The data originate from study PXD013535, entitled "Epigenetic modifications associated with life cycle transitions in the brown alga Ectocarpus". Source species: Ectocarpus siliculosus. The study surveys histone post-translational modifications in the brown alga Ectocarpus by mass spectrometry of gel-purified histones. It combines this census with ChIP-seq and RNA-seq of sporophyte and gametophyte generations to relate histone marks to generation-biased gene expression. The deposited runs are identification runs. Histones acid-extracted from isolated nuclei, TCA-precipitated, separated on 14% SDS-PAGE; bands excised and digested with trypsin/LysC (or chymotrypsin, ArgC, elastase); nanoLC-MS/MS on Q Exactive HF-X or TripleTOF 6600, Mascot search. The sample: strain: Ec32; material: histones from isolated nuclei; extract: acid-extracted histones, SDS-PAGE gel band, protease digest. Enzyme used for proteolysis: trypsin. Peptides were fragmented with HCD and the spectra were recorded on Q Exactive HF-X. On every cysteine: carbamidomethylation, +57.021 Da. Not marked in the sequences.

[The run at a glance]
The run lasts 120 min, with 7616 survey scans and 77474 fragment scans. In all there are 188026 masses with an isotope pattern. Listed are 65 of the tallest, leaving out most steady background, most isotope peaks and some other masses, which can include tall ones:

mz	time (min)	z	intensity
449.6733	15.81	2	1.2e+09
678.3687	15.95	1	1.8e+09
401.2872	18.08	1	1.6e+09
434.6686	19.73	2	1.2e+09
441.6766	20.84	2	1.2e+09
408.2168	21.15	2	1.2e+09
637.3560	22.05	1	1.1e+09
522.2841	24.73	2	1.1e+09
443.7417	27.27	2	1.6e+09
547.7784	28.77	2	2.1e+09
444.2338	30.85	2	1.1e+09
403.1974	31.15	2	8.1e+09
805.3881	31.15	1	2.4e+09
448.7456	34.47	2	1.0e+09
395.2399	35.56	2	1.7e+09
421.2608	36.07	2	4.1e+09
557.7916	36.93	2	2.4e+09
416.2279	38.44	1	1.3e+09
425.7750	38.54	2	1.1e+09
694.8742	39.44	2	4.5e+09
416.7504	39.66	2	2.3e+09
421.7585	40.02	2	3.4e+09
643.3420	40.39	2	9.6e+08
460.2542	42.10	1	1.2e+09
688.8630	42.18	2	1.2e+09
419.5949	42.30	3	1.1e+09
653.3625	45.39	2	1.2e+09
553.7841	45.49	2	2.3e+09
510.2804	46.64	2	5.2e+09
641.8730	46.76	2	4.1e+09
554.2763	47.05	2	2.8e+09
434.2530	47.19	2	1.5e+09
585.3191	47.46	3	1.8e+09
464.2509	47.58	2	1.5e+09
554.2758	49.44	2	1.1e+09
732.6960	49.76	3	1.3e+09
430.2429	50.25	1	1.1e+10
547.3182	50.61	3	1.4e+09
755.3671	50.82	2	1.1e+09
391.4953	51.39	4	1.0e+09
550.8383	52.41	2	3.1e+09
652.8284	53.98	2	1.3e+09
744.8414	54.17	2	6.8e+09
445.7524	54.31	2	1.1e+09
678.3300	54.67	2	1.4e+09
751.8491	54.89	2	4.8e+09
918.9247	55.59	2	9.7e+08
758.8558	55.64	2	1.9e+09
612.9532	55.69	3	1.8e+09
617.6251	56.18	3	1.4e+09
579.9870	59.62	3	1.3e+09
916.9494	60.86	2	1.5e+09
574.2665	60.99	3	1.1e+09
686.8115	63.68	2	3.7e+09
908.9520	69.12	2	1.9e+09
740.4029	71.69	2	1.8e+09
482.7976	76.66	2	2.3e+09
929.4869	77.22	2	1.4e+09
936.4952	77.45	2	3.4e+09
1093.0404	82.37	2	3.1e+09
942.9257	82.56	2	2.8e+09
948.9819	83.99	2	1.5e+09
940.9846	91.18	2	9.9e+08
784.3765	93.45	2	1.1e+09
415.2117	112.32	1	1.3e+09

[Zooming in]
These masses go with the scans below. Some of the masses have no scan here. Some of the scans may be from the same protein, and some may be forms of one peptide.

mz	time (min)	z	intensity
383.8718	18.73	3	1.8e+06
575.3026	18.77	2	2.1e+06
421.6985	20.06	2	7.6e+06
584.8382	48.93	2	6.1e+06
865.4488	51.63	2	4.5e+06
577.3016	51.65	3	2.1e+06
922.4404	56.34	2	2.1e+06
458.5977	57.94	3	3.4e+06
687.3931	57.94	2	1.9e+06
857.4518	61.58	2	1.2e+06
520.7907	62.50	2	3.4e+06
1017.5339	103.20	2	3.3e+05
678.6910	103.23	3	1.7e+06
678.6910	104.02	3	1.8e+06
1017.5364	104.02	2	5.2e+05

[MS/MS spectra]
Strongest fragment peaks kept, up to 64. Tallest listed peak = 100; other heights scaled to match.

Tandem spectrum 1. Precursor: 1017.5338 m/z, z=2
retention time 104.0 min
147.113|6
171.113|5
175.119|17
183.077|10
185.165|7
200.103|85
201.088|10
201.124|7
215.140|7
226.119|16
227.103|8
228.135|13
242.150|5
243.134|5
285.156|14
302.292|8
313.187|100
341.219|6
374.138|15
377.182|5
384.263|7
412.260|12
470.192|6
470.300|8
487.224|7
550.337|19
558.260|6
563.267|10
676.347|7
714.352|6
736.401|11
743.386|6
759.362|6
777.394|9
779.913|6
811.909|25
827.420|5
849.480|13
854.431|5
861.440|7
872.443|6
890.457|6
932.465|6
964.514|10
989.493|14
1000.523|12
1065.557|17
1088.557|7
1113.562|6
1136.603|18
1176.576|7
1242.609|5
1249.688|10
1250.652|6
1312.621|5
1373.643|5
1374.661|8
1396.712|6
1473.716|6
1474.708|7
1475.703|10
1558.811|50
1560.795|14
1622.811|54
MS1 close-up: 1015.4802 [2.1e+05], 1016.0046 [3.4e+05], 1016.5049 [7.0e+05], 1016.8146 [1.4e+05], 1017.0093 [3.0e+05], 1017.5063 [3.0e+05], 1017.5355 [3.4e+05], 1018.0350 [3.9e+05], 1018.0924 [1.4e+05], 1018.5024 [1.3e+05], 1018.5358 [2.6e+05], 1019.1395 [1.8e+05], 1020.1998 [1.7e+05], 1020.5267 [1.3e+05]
Proposed sequence: AQLVPEM[Oxidation]LATDLADYLVR
Estimated probability: 0.99
Next best: none found
From: Argininosuccinate lyase (ASL, D8LTB1)
Matched peaks: y1 175.119, y4 550.337, y6 736.401, y7 849.480, y8 964.514, y9 1065.557, y10 1136.603, y11 1249.688, y12 1396.712, y14 1622.811, y14++ 811.909, y15++ 861.440, b2 200.103, b3 313.187, b4 412.260, y14-CH4SO 1558.811, y14-CH4SO++ 779.913, b2-NH3 183.077, a4 384.263, int. PE 227.103, int. QL 242.150, int. QLV 341.219, int. PEM[Oxidation] 374.138, int. PEM[Oxidation]L 487.224, int. PEM[Oxidation]LA 558.260

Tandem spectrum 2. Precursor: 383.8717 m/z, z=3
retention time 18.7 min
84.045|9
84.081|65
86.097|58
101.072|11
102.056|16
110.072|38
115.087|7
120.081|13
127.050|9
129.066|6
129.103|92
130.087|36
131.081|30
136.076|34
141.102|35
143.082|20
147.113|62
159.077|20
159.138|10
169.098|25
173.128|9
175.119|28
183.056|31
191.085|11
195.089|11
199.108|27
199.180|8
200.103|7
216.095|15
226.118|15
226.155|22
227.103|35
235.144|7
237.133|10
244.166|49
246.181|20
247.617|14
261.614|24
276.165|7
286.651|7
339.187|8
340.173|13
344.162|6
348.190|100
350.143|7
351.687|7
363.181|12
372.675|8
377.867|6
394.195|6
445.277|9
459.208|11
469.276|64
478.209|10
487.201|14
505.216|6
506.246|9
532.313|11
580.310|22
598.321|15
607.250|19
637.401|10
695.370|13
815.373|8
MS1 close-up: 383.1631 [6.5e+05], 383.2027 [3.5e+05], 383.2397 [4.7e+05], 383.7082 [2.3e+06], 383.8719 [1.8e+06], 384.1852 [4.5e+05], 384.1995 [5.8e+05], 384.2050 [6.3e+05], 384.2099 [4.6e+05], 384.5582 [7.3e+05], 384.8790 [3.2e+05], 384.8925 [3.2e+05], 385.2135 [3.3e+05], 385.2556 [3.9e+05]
Proposed sequence: ETHHISGAAVK
Estimated probability: 0.99
Next best: none found
From: Argininosuccinate lyase (ASL, D8LTB1)
Matched peaks: y1 147.113, y2 246.181, y5 445.277, y6 532.313, b4 505.216, y1-H2O 129.103, y1-NH3 130.087, b3-H2O 350.143, b4-H2O 487.201, b6-H2O++ 344.162, b7-H2O++ 372.675, b8-H2O 815.373, a1 102.056, precursor-H2O+++ 377.867, int. GAA 200.103, imm. E-H2O 84.045, imm. K-NH3 84.081, imm. L/I 86.097, imm. H 110.072

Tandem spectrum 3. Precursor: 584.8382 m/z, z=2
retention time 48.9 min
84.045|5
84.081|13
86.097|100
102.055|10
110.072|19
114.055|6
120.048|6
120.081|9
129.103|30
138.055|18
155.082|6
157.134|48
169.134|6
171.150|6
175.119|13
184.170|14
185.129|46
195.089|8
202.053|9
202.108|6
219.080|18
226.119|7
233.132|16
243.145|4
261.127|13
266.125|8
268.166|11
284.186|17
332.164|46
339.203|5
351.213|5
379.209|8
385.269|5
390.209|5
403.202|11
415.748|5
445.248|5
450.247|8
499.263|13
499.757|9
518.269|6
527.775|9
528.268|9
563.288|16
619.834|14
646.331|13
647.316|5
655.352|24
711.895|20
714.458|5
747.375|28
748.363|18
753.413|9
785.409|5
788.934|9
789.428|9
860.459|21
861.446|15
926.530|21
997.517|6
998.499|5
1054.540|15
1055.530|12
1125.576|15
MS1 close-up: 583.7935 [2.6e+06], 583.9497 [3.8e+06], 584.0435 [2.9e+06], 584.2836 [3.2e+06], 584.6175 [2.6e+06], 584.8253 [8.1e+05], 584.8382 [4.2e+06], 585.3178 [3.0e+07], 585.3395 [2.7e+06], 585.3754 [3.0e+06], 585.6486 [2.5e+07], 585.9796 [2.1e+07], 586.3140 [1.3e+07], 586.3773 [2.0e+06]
Proposed sequence: KNPDALELLR
Estimated probability: 0.90
Next best: none found
From: Argininosuccinate lyase (ASL, D8LTB1)
Matched peaks: y1 175.119, y6 714.458, y8 926.530, b2 243.145, b2-NH3 226.119, imm. E-H2O 84.045, imm. K-NH3 84.081, imm. L/I 86.097, imm. E 102.055
Looks chimeric with: IAM[Oxidation]LAIAGHLTQQNTR, charge 3, m/z 585.32; its peaks: b2 185.129, b3 332.164, y3 390.209, b4 445.248, y4 518.269, y5 646.331, y6 747.375, y7 860.459, y8 997.517, y9 1054.540, y10 1125.576

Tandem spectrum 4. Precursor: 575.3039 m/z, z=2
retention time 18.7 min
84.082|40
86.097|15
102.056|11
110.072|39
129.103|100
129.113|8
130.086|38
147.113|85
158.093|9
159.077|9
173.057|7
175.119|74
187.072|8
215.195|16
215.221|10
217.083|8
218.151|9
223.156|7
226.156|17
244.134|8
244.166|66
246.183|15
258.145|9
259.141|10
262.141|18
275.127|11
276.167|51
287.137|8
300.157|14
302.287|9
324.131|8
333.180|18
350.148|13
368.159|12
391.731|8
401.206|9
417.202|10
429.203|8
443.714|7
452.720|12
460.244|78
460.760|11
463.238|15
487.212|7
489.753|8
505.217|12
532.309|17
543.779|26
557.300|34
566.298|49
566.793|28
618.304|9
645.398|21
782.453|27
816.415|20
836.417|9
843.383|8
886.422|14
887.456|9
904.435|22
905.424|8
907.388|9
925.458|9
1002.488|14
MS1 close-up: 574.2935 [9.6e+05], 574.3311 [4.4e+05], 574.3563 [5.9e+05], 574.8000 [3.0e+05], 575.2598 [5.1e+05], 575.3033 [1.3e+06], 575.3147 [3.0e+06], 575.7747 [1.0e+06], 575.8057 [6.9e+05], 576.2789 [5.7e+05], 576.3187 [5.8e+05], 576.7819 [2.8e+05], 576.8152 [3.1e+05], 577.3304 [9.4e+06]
The same neutral mass as scan 2, in a different charge state and at about the same time. Recurring here: that scan's b4, y1, y2 and y6.
Proposed sequence: ETHHISGAAVK
Estimated probability: 0.99
Next best: none found
From: Argininosuccinate lyase (ASL, D8LTB1)
Matched peaks: y1 147.113, y2 246.183, y6 532.309, y7 645.398, y8 782.453, y8++ 391.731, b3 368.159, b4 505.217, b5 618.304, b8++ 417.202, b9 904.435, b9++ 452.720, y1-H2O 129.103, y1-NH3 130.086, y6-NH3++ 258.145, b3-H2O 350.148, b4-H2O 487.212, b9-H2O 886.422, b9-H2O++ 443.714, a1 102.056, precursor-H2O++ 566.298, precursor-NH3++ 566.793, int. SGAA 287.137, imm. K-NH3 84.082, imm. L/I 86.097, imm. H 110.072

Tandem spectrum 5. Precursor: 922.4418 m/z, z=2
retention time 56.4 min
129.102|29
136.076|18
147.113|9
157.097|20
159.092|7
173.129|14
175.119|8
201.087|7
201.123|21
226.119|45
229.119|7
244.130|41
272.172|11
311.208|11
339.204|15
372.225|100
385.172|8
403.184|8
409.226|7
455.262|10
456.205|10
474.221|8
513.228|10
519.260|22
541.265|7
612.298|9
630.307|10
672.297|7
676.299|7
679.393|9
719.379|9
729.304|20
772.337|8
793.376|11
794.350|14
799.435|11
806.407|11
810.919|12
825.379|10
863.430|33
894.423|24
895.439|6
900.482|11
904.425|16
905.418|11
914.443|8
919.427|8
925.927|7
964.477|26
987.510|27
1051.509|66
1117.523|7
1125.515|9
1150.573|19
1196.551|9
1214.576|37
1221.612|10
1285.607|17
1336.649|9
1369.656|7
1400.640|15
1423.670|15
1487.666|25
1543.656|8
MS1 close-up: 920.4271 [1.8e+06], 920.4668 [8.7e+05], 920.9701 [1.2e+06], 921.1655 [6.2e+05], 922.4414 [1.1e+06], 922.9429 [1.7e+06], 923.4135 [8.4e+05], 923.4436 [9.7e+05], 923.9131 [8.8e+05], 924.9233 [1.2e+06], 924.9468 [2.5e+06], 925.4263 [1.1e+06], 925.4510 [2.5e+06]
Proposed sequence: GVSLSDAYSTGSSLM[Oxidation]PQK
Estimated probability: 0.99
Next best: none found
From: Argininosuccinate lyase (ASL, D8LTB1)
Matched peaks: y1 147.113, y3 372.225, y4 519.260, y6 719.379, y7 806.407, y8 863.430, y9 964.477, y10 1051.509, y11 1214.576, y12 1285.607, y13 1400.640, y14 1487.666, b2 157.097, b3 244.130, b7 630.307, b8 793.376, b12 1125.515, y4-CH4SO 455.262, y8-CH4SO 799.435, y9-CH4SO 900.482, y10-CH4SO 987.510, y11-CH4SO 1150.573, y12-CH4SO 1221.612, y14-CH4SO 1423.670, b3-H2O 226.119, b4-H2O 339.204, b6-H2O 541.265, b7-H2O 612.298, a2 129.102, int. SL-CO 173.129, int. SL 201.123, int. SLSD 403.184, imm. Y 136.076

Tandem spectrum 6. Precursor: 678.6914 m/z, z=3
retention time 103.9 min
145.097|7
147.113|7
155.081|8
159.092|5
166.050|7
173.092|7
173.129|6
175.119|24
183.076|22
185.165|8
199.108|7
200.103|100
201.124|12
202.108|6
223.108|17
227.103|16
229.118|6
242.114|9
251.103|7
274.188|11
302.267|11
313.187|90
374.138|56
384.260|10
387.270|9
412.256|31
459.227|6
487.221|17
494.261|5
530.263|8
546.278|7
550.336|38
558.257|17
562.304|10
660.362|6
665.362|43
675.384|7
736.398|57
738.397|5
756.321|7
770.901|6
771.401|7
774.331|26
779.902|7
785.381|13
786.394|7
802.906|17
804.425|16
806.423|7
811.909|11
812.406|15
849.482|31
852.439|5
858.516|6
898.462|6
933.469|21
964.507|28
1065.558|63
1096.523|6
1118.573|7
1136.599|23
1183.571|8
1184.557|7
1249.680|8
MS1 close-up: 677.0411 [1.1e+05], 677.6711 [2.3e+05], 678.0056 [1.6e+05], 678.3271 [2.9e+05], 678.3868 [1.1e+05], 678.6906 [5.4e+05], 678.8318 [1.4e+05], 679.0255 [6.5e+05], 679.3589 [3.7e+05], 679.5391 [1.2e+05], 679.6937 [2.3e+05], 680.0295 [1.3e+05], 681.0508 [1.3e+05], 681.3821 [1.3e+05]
The same neutral mass as scan 1, in a different charge state and at about the same time. The peaks in common include that scan's y4, y6, y7, y8, y9, y10, y11 and y14++.
Proposed sequence: AQLVPEM[Oxidation]LATDLADYLVR
Estimated probability: 0.99
Next best: none found
From: Argininosuccinate lyase (ASL, D8LTB1)
Matched peaks: y1 175.119, y2 274.188, y3 387.270, y4 550.336, y5 665.362, y6 736.398, y7 849.482, y8 964.507, y9 1065.558, y10 1136.599, y11 1249.680, y14++ 811.909, b2 200.103, b3 313.187, b4 412.256, b7 785.381, b8 898.462, y14-H2O++ 802.906, y15-H2O++ 852.439, b2-NH3 183.076, a4 384.260, int. PE-CO 199.108, int. DL-CO 201.124, int. PE 227.103, int. DL 229.118, int. PEM[Oxidation] 374.138, int. PEM[Oxidation]L 487.221, int. PEM[Oxidation]LA 558.257, y14++ iso1 812.406
Looks chimeric with: ATSYEEICAAIK, charge 2, m/z 678.33; its peaks: y1 147.113, b2 173.092, y5 562.304, y6 675.384, y7 804.425, y8 933.469, y10 1183.571

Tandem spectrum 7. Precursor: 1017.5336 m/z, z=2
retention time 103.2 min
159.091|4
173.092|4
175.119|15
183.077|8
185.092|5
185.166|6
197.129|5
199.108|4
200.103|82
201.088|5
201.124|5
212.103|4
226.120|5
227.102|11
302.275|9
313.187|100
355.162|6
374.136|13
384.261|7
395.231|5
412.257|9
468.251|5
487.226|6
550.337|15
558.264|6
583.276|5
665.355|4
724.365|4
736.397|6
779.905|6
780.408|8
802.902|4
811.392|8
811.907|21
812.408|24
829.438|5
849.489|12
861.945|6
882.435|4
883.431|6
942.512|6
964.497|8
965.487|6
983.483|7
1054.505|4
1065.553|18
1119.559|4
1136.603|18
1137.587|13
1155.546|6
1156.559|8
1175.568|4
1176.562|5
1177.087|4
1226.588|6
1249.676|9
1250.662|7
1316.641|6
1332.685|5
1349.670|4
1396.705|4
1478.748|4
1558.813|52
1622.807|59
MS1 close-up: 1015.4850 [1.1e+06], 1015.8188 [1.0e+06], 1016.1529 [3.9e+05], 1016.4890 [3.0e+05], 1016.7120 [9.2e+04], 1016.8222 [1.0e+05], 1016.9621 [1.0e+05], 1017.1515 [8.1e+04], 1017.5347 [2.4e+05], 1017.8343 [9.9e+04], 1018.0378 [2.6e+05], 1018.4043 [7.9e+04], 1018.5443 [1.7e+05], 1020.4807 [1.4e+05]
Same neutral mass as scan 6, at another charge. The peaks in common include scan 6's y5, y6, y7, y8, y9, y10, y11 and y14++.
Proposed sequence: AQLVPEM[Oxidation]LATDLADYLVR
Estimated probability: 0.99
Next best: none found
From: Argininosuccinate lyase (ASL, D8LTB1)
Matched peaks: y1 175.119, y4 550.337, y5 665.355, y6 736.397, y7 849.489, y8 964.497, y9 1065.553, y10 1136.603, y11 1249.676, y12 1396.705, y14 1622.807, y14++ 811.907, b2 200.103, b3 313.187, b4 412.257, y10-NH3 1119.559, y14-CH4SO 1558.813, y14-CH4SO++ 779.905, y14-H2O++ 802.902, b2-NH3 183.077, b4-NH3 395.231, a4 384.261, int. AT 173.092, int. VP 197.129, int. PE-CO 199.108, int. PE 227.102, int. PEM[Oxidation] 374.136, y14-CH4SO++ iso1 780.408, y14++ iso1 812.408

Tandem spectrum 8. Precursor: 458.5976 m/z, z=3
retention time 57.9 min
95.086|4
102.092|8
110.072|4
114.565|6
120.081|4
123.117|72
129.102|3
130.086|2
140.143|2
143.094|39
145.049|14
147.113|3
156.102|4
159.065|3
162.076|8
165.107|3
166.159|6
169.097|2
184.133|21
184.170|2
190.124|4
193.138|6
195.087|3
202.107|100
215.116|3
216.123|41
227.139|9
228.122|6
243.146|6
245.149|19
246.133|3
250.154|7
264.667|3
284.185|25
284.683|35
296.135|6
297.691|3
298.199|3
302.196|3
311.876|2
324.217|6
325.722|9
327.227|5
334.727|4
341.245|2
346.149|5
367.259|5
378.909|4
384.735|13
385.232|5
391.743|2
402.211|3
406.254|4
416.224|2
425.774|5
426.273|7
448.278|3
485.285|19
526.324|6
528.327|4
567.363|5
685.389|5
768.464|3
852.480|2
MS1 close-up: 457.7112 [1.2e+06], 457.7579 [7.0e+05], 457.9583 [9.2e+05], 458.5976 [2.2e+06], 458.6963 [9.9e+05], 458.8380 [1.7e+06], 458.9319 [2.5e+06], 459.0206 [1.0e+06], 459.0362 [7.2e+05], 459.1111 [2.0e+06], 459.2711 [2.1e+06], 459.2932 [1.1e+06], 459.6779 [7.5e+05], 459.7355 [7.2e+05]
Proposed sequence: ITGHLSGFLSTLK
Estimated probability: 0.90
Next best: none found
From: Argininosuccinate lyase (ASL, D8LTB1)
Matched peaks: y1 147.113, y4 448.278, y8 852.480, y1-H2O 129.102, y1-NH3 130.086, imm. H 110.072, imm. F 120.081

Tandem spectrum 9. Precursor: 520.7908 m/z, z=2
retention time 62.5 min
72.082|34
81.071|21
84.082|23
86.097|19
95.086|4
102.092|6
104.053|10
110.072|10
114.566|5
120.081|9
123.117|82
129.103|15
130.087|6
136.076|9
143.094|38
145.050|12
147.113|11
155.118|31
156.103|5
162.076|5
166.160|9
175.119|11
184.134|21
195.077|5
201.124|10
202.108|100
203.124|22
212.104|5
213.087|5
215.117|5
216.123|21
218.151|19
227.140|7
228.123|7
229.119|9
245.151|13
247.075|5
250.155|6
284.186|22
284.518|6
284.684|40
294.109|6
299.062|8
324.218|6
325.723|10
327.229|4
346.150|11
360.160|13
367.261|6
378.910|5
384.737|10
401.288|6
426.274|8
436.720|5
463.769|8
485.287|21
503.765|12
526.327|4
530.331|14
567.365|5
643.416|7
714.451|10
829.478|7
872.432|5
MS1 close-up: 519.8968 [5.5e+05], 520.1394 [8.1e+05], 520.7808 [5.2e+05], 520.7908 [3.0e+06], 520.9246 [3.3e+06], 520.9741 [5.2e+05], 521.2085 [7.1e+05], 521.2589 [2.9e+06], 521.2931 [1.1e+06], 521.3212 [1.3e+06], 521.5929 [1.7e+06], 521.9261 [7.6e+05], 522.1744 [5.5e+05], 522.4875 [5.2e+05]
Proposed sequence: NPDALELLR
Estimated probability: 0.90
Next best: none found
From: Argininosuccinate lyase (ASL, D8LTB1)
Matched peaks: y1 175.119, y3 401.288, y4 530.331, y5 643.416, y6 714.451, y7 829.478, y8++ 463.769, b2 212.104, b2-NH3 195.077, imm. L/I 86.097

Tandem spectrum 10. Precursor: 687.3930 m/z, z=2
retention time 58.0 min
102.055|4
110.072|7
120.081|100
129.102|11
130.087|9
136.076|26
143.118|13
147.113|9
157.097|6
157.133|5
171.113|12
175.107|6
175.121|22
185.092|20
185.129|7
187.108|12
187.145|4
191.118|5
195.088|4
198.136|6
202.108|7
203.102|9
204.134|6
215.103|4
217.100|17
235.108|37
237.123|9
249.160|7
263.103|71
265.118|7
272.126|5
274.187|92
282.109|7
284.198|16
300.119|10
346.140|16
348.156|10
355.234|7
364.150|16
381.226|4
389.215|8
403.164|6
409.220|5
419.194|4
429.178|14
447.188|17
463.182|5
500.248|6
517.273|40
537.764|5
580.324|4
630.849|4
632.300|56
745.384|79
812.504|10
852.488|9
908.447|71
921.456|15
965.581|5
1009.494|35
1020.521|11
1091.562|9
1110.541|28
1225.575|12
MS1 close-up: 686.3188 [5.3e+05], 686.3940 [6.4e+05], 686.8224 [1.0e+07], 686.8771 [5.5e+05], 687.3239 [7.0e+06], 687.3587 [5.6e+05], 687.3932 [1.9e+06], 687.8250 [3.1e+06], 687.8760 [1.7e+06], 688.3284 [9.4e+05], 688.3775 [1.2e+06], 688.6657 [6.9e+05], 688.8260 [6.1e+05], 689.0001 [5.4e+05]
Proposed sequence: ITGHLSGFLSTLK
Estimated probability: 0.90
Next best: none found
From: Argininosuccinate lyase (ASL, D8LTB1)
Matched peaks: y1 147.113, y8 852.488, y9 965.581, y11++ 580.324, y12++ 630.849, b4 409.220, y1-H2O 129.102, y1-NH3 130.087, a2 187.145, a4 381.226, imm. H 110.072, imm. F 120.081
Looks chimeric with: FDTTYLDQDVR, charge 2, m/z 686.82; its peaks: y1 175.121, b2 263.103, y2 274.187, b3 364.150, y3 389.215, y4 517.273, y5 632.300, y6 745.384, y7 908.447, y8 1009.494, y9 1110.541, y10 1225.575

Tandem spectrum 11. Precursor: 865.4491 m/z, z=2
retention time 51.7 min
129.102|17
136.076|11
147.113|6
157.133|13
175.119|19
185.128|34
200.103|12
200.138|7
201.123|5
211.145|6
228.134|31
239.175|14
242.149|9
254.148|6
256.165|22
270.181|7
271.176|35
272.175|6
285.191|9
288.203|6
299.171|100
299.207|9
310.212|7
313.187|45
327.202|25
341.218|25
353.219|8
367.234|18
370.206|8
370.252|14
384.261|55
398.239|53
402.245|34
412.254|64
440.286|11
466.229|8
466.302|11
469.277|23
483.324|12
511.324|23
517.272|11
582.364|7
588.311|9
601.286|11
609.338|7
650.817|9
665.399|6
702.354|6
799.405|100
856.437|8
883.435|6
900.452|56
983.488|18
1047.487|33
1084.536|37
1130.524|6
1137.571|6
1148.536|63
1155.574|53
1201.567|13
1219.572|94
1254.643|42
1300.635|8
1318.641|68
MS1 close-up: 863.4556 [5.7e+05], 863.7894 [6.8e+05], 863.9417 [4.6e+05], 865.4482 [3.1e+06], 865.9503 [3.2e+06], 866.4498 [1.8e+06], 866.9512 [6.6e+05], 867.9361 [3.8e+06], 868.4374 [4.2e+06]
Proposed sequence: IAAGVVATM[Oxidation]TPNADNLR
Estimated probability: 0.99
Next best: none found
From: Argininosuccinate lyase (ASL, D8LTB1)
Matched peaks: y1 175.119, y2 288.203, y3 402.245, y4 517.272, y5 588.311, y6 702.354, y7 799.405, y8 900.452, y9 1047.487, y10 1148.536, y11 1219.572, y12 1318.641, b2 185.128, b3 256.165, b4 313.187, b5 412.254, b6 511.324, b7 582.364, y2-NH3 271.176, y9-CH4SO 983.488, y10-CH4SO 1084.536, y10-H2O 1130.524, y11-CH4SO 1155.574, y11-H2O 1201.567, y11-H2O++ 601.286, y12-CH4SO 1254.643, y12-H2O 1300.635, y12-H2O++ 650.817, b8-H2O 665.399, a2 157.133, a4 285.191, a5 384.261, precursor-H2O++ 856.437, int. AAG 200.103, int. NL-CO 200.138, int. NL 228.134, int. VVA 270.181, int. AAGV 299.171, int. AGVV 327.202

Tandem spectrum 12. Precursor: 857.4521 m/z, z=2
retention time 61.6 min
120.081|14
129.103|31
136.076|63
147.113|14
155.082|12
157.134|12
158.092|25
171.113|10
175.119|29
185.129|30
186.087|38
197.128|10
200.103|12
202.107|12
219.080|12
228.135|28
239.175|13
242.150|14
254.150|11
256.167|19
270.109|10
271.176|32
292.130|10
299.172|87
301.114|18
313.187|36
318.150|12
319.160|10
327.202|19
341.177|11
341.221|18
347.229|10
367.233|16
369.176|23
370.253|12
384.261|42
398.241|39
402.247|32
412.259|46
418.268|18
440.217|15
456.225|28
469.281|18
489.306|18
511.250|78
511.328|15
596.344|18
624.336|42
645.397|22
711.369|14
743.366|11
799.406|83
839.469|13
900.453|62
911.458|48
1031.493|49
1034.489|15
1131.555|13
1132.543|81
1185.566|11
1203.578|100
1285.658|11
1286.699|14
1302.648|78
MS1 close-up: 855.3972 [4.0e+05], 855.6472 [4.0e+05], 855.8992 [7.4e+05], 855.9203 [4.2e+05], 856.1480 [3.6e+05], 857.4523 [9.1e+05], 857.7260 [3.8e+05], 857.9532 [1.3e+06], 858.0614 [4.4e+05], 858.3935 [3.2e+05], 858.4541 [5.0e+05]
Against scan 11, the neutral mass is about 15.99 Da lighter. Shared peaks include scan 11's b3, b4, b5, b6, y1, y3, y7 and y8. Shifted by that mass: that scan's y9 to 1031.493, y10 to 1132.543, y11 to 1203.578, y12 to 1302.648.
Proposed sequence: IAAGVVATMTPNADNLR
Estimated probability: 0.99
Next best: none found
From: Argininosuccinate lyase (ASL, D8LTB1)
Matched peaks: y1 175.119, y3 402.247, y7 799.406, y8 900.453, y9 1031.493, y10 1132.543, y11 1203.578, y12 1302.648, b2 185.129, b3 256.167, b4 313.187, b5 412.259, b6 511.328, y1-NH3 158.092, y2-NH3 271.176, y11-H2O 1185.566, a2 157.134, a5 384.261, int. VA 171.113, int. AAG 200.103, int. NL 228.135, int. AAGV 299.172, int. AGVV 327.202
Looks chimeric with: NADYLEYQLSDQGYPASSIHGDK, charge 3, m/z 857.73; its peaks: y1 147.113, b2 186.087, b3 301.114, y3 319.160, y7 743.366, y9 911.458

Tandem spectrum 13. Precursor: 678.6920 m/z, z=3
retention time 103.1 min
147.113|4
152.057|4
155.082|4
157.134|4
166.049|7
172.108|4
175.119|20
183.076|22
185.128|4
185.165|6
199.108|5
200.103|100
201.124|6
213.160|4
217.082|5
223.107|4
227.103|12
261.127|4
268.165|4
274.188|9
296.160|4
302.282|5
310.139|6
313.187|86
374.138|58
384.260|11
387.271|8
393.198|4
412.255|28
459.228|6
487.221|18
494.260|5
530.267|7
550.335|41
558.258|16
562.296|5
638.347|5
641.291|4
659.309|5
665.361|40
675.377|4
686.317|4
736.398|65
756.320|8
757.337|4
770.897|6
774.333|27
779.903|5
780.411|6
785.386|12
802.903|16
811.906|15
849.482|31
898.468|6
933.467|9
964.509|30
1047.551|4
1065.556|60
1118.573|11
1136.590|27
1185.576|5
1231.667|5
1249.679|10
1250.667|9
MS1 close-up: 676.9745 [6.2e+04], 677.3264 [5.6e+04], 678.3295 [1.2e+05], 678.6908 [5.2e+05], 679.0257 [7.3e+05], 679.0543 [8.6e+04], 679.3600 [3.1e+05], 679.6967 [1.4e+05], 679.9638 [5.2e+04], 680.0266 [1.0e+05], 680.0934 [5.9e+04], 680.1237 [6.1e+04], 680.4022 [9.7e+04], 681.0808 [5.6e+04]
Same neutral mass as scan 1, in a different charge state. Shared peaks include scan 1's y4, y6, y7, y8, y9, y10, y11 and y14++.
Proposed sequence: AQLVPEM[Oxidation]LATDLADYLVR
Estimated probability: 0.99
Next best: none found
From: Argininosuccinate lyase (ASL, D8LTB1)
Matched peaks: y1 175.119, y2 274.188, y3 387.271, y4 550.335, y5 665.361, y6 736.398, y7 849.482, y8 964.509, y9 1065.556, y10 1136.590, y11 1249.679, y14++ 811.906, b2 200.103, b3 313.187, b4 412.255, b6 638.347, b7 785.386, b8 898.468, b11 1185.576, y9-H2O 1047.551, y10-H2O 1118.573, y11-H2O 1231.667, y14-CH4SO++ 779.903, y14-H2O++ 802.903, b2-NH3 183.076, b3-NH3 296.160, a2 172.108, a4 384.260, int. LA-CO 157.134, int. LA 185.128, int. LV-CO 185.165, int. PE-CO 199.108, int. LV 213.160, int. TD 217.082, int. PE 227.103, int. M[Oxidation]L 261.127, int. PEM[Oxidation] 374.138, int. PEM[Oxidation]L 487.221, int. PEM[Oxidation]LA 558.258, int. PEM[Oxidation]LAT 659.309, y14-CH4SO++ iso1 780.411

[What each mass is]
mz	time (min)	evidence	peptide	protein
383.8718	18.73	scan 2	ETHHISGAAVK	ASL
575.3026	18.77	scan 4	ETHHISGAAVK	ASL
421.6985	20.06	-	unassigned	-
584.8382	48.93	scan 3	KNPDALELLR	ASL
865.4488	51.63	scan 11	IAAGVVATM[Oxidation]TPNADNLR	ASL
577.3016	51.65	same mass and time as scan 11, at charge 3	IAAGVVATM[Oxidation]TPNADNLR	ASL
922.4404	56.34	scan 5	GVSLSDAYSTGSSLM[Oxidation]PQK	ASL
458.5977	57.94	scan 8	ITGHLSGFLSTLK	ASL
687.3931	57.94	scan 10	ITGHLSGFLSTLK	ASL
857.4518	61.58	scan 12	IAAGVVATMTPNADNLR	ASL
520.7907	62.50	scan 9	NPDALELLR	ASL
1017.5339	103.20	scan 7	AQLVPEM[Oxidation]LATDLADYLVR	ASL
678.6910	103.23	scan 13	AQLVPEM[Oxidation]LATDLADYLVR	ASL
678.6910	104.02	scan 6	AQLVPEM[Oxidation]LATDLADYLVR	ASL
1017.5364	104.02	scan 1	AQLVPEM[Oxidation]LATDLADYLVR	ASL

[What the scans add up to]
- Scans 1, 2, 3, 4, 5, 6, 7, 8, 9, 10, 11, 12 and 13: 7 peptides of Argininosuccinate lyase (ASL, D8LTB1). These scans cover residues 277-304, 310-322, 352-386 and 393-403 of its 476 residues.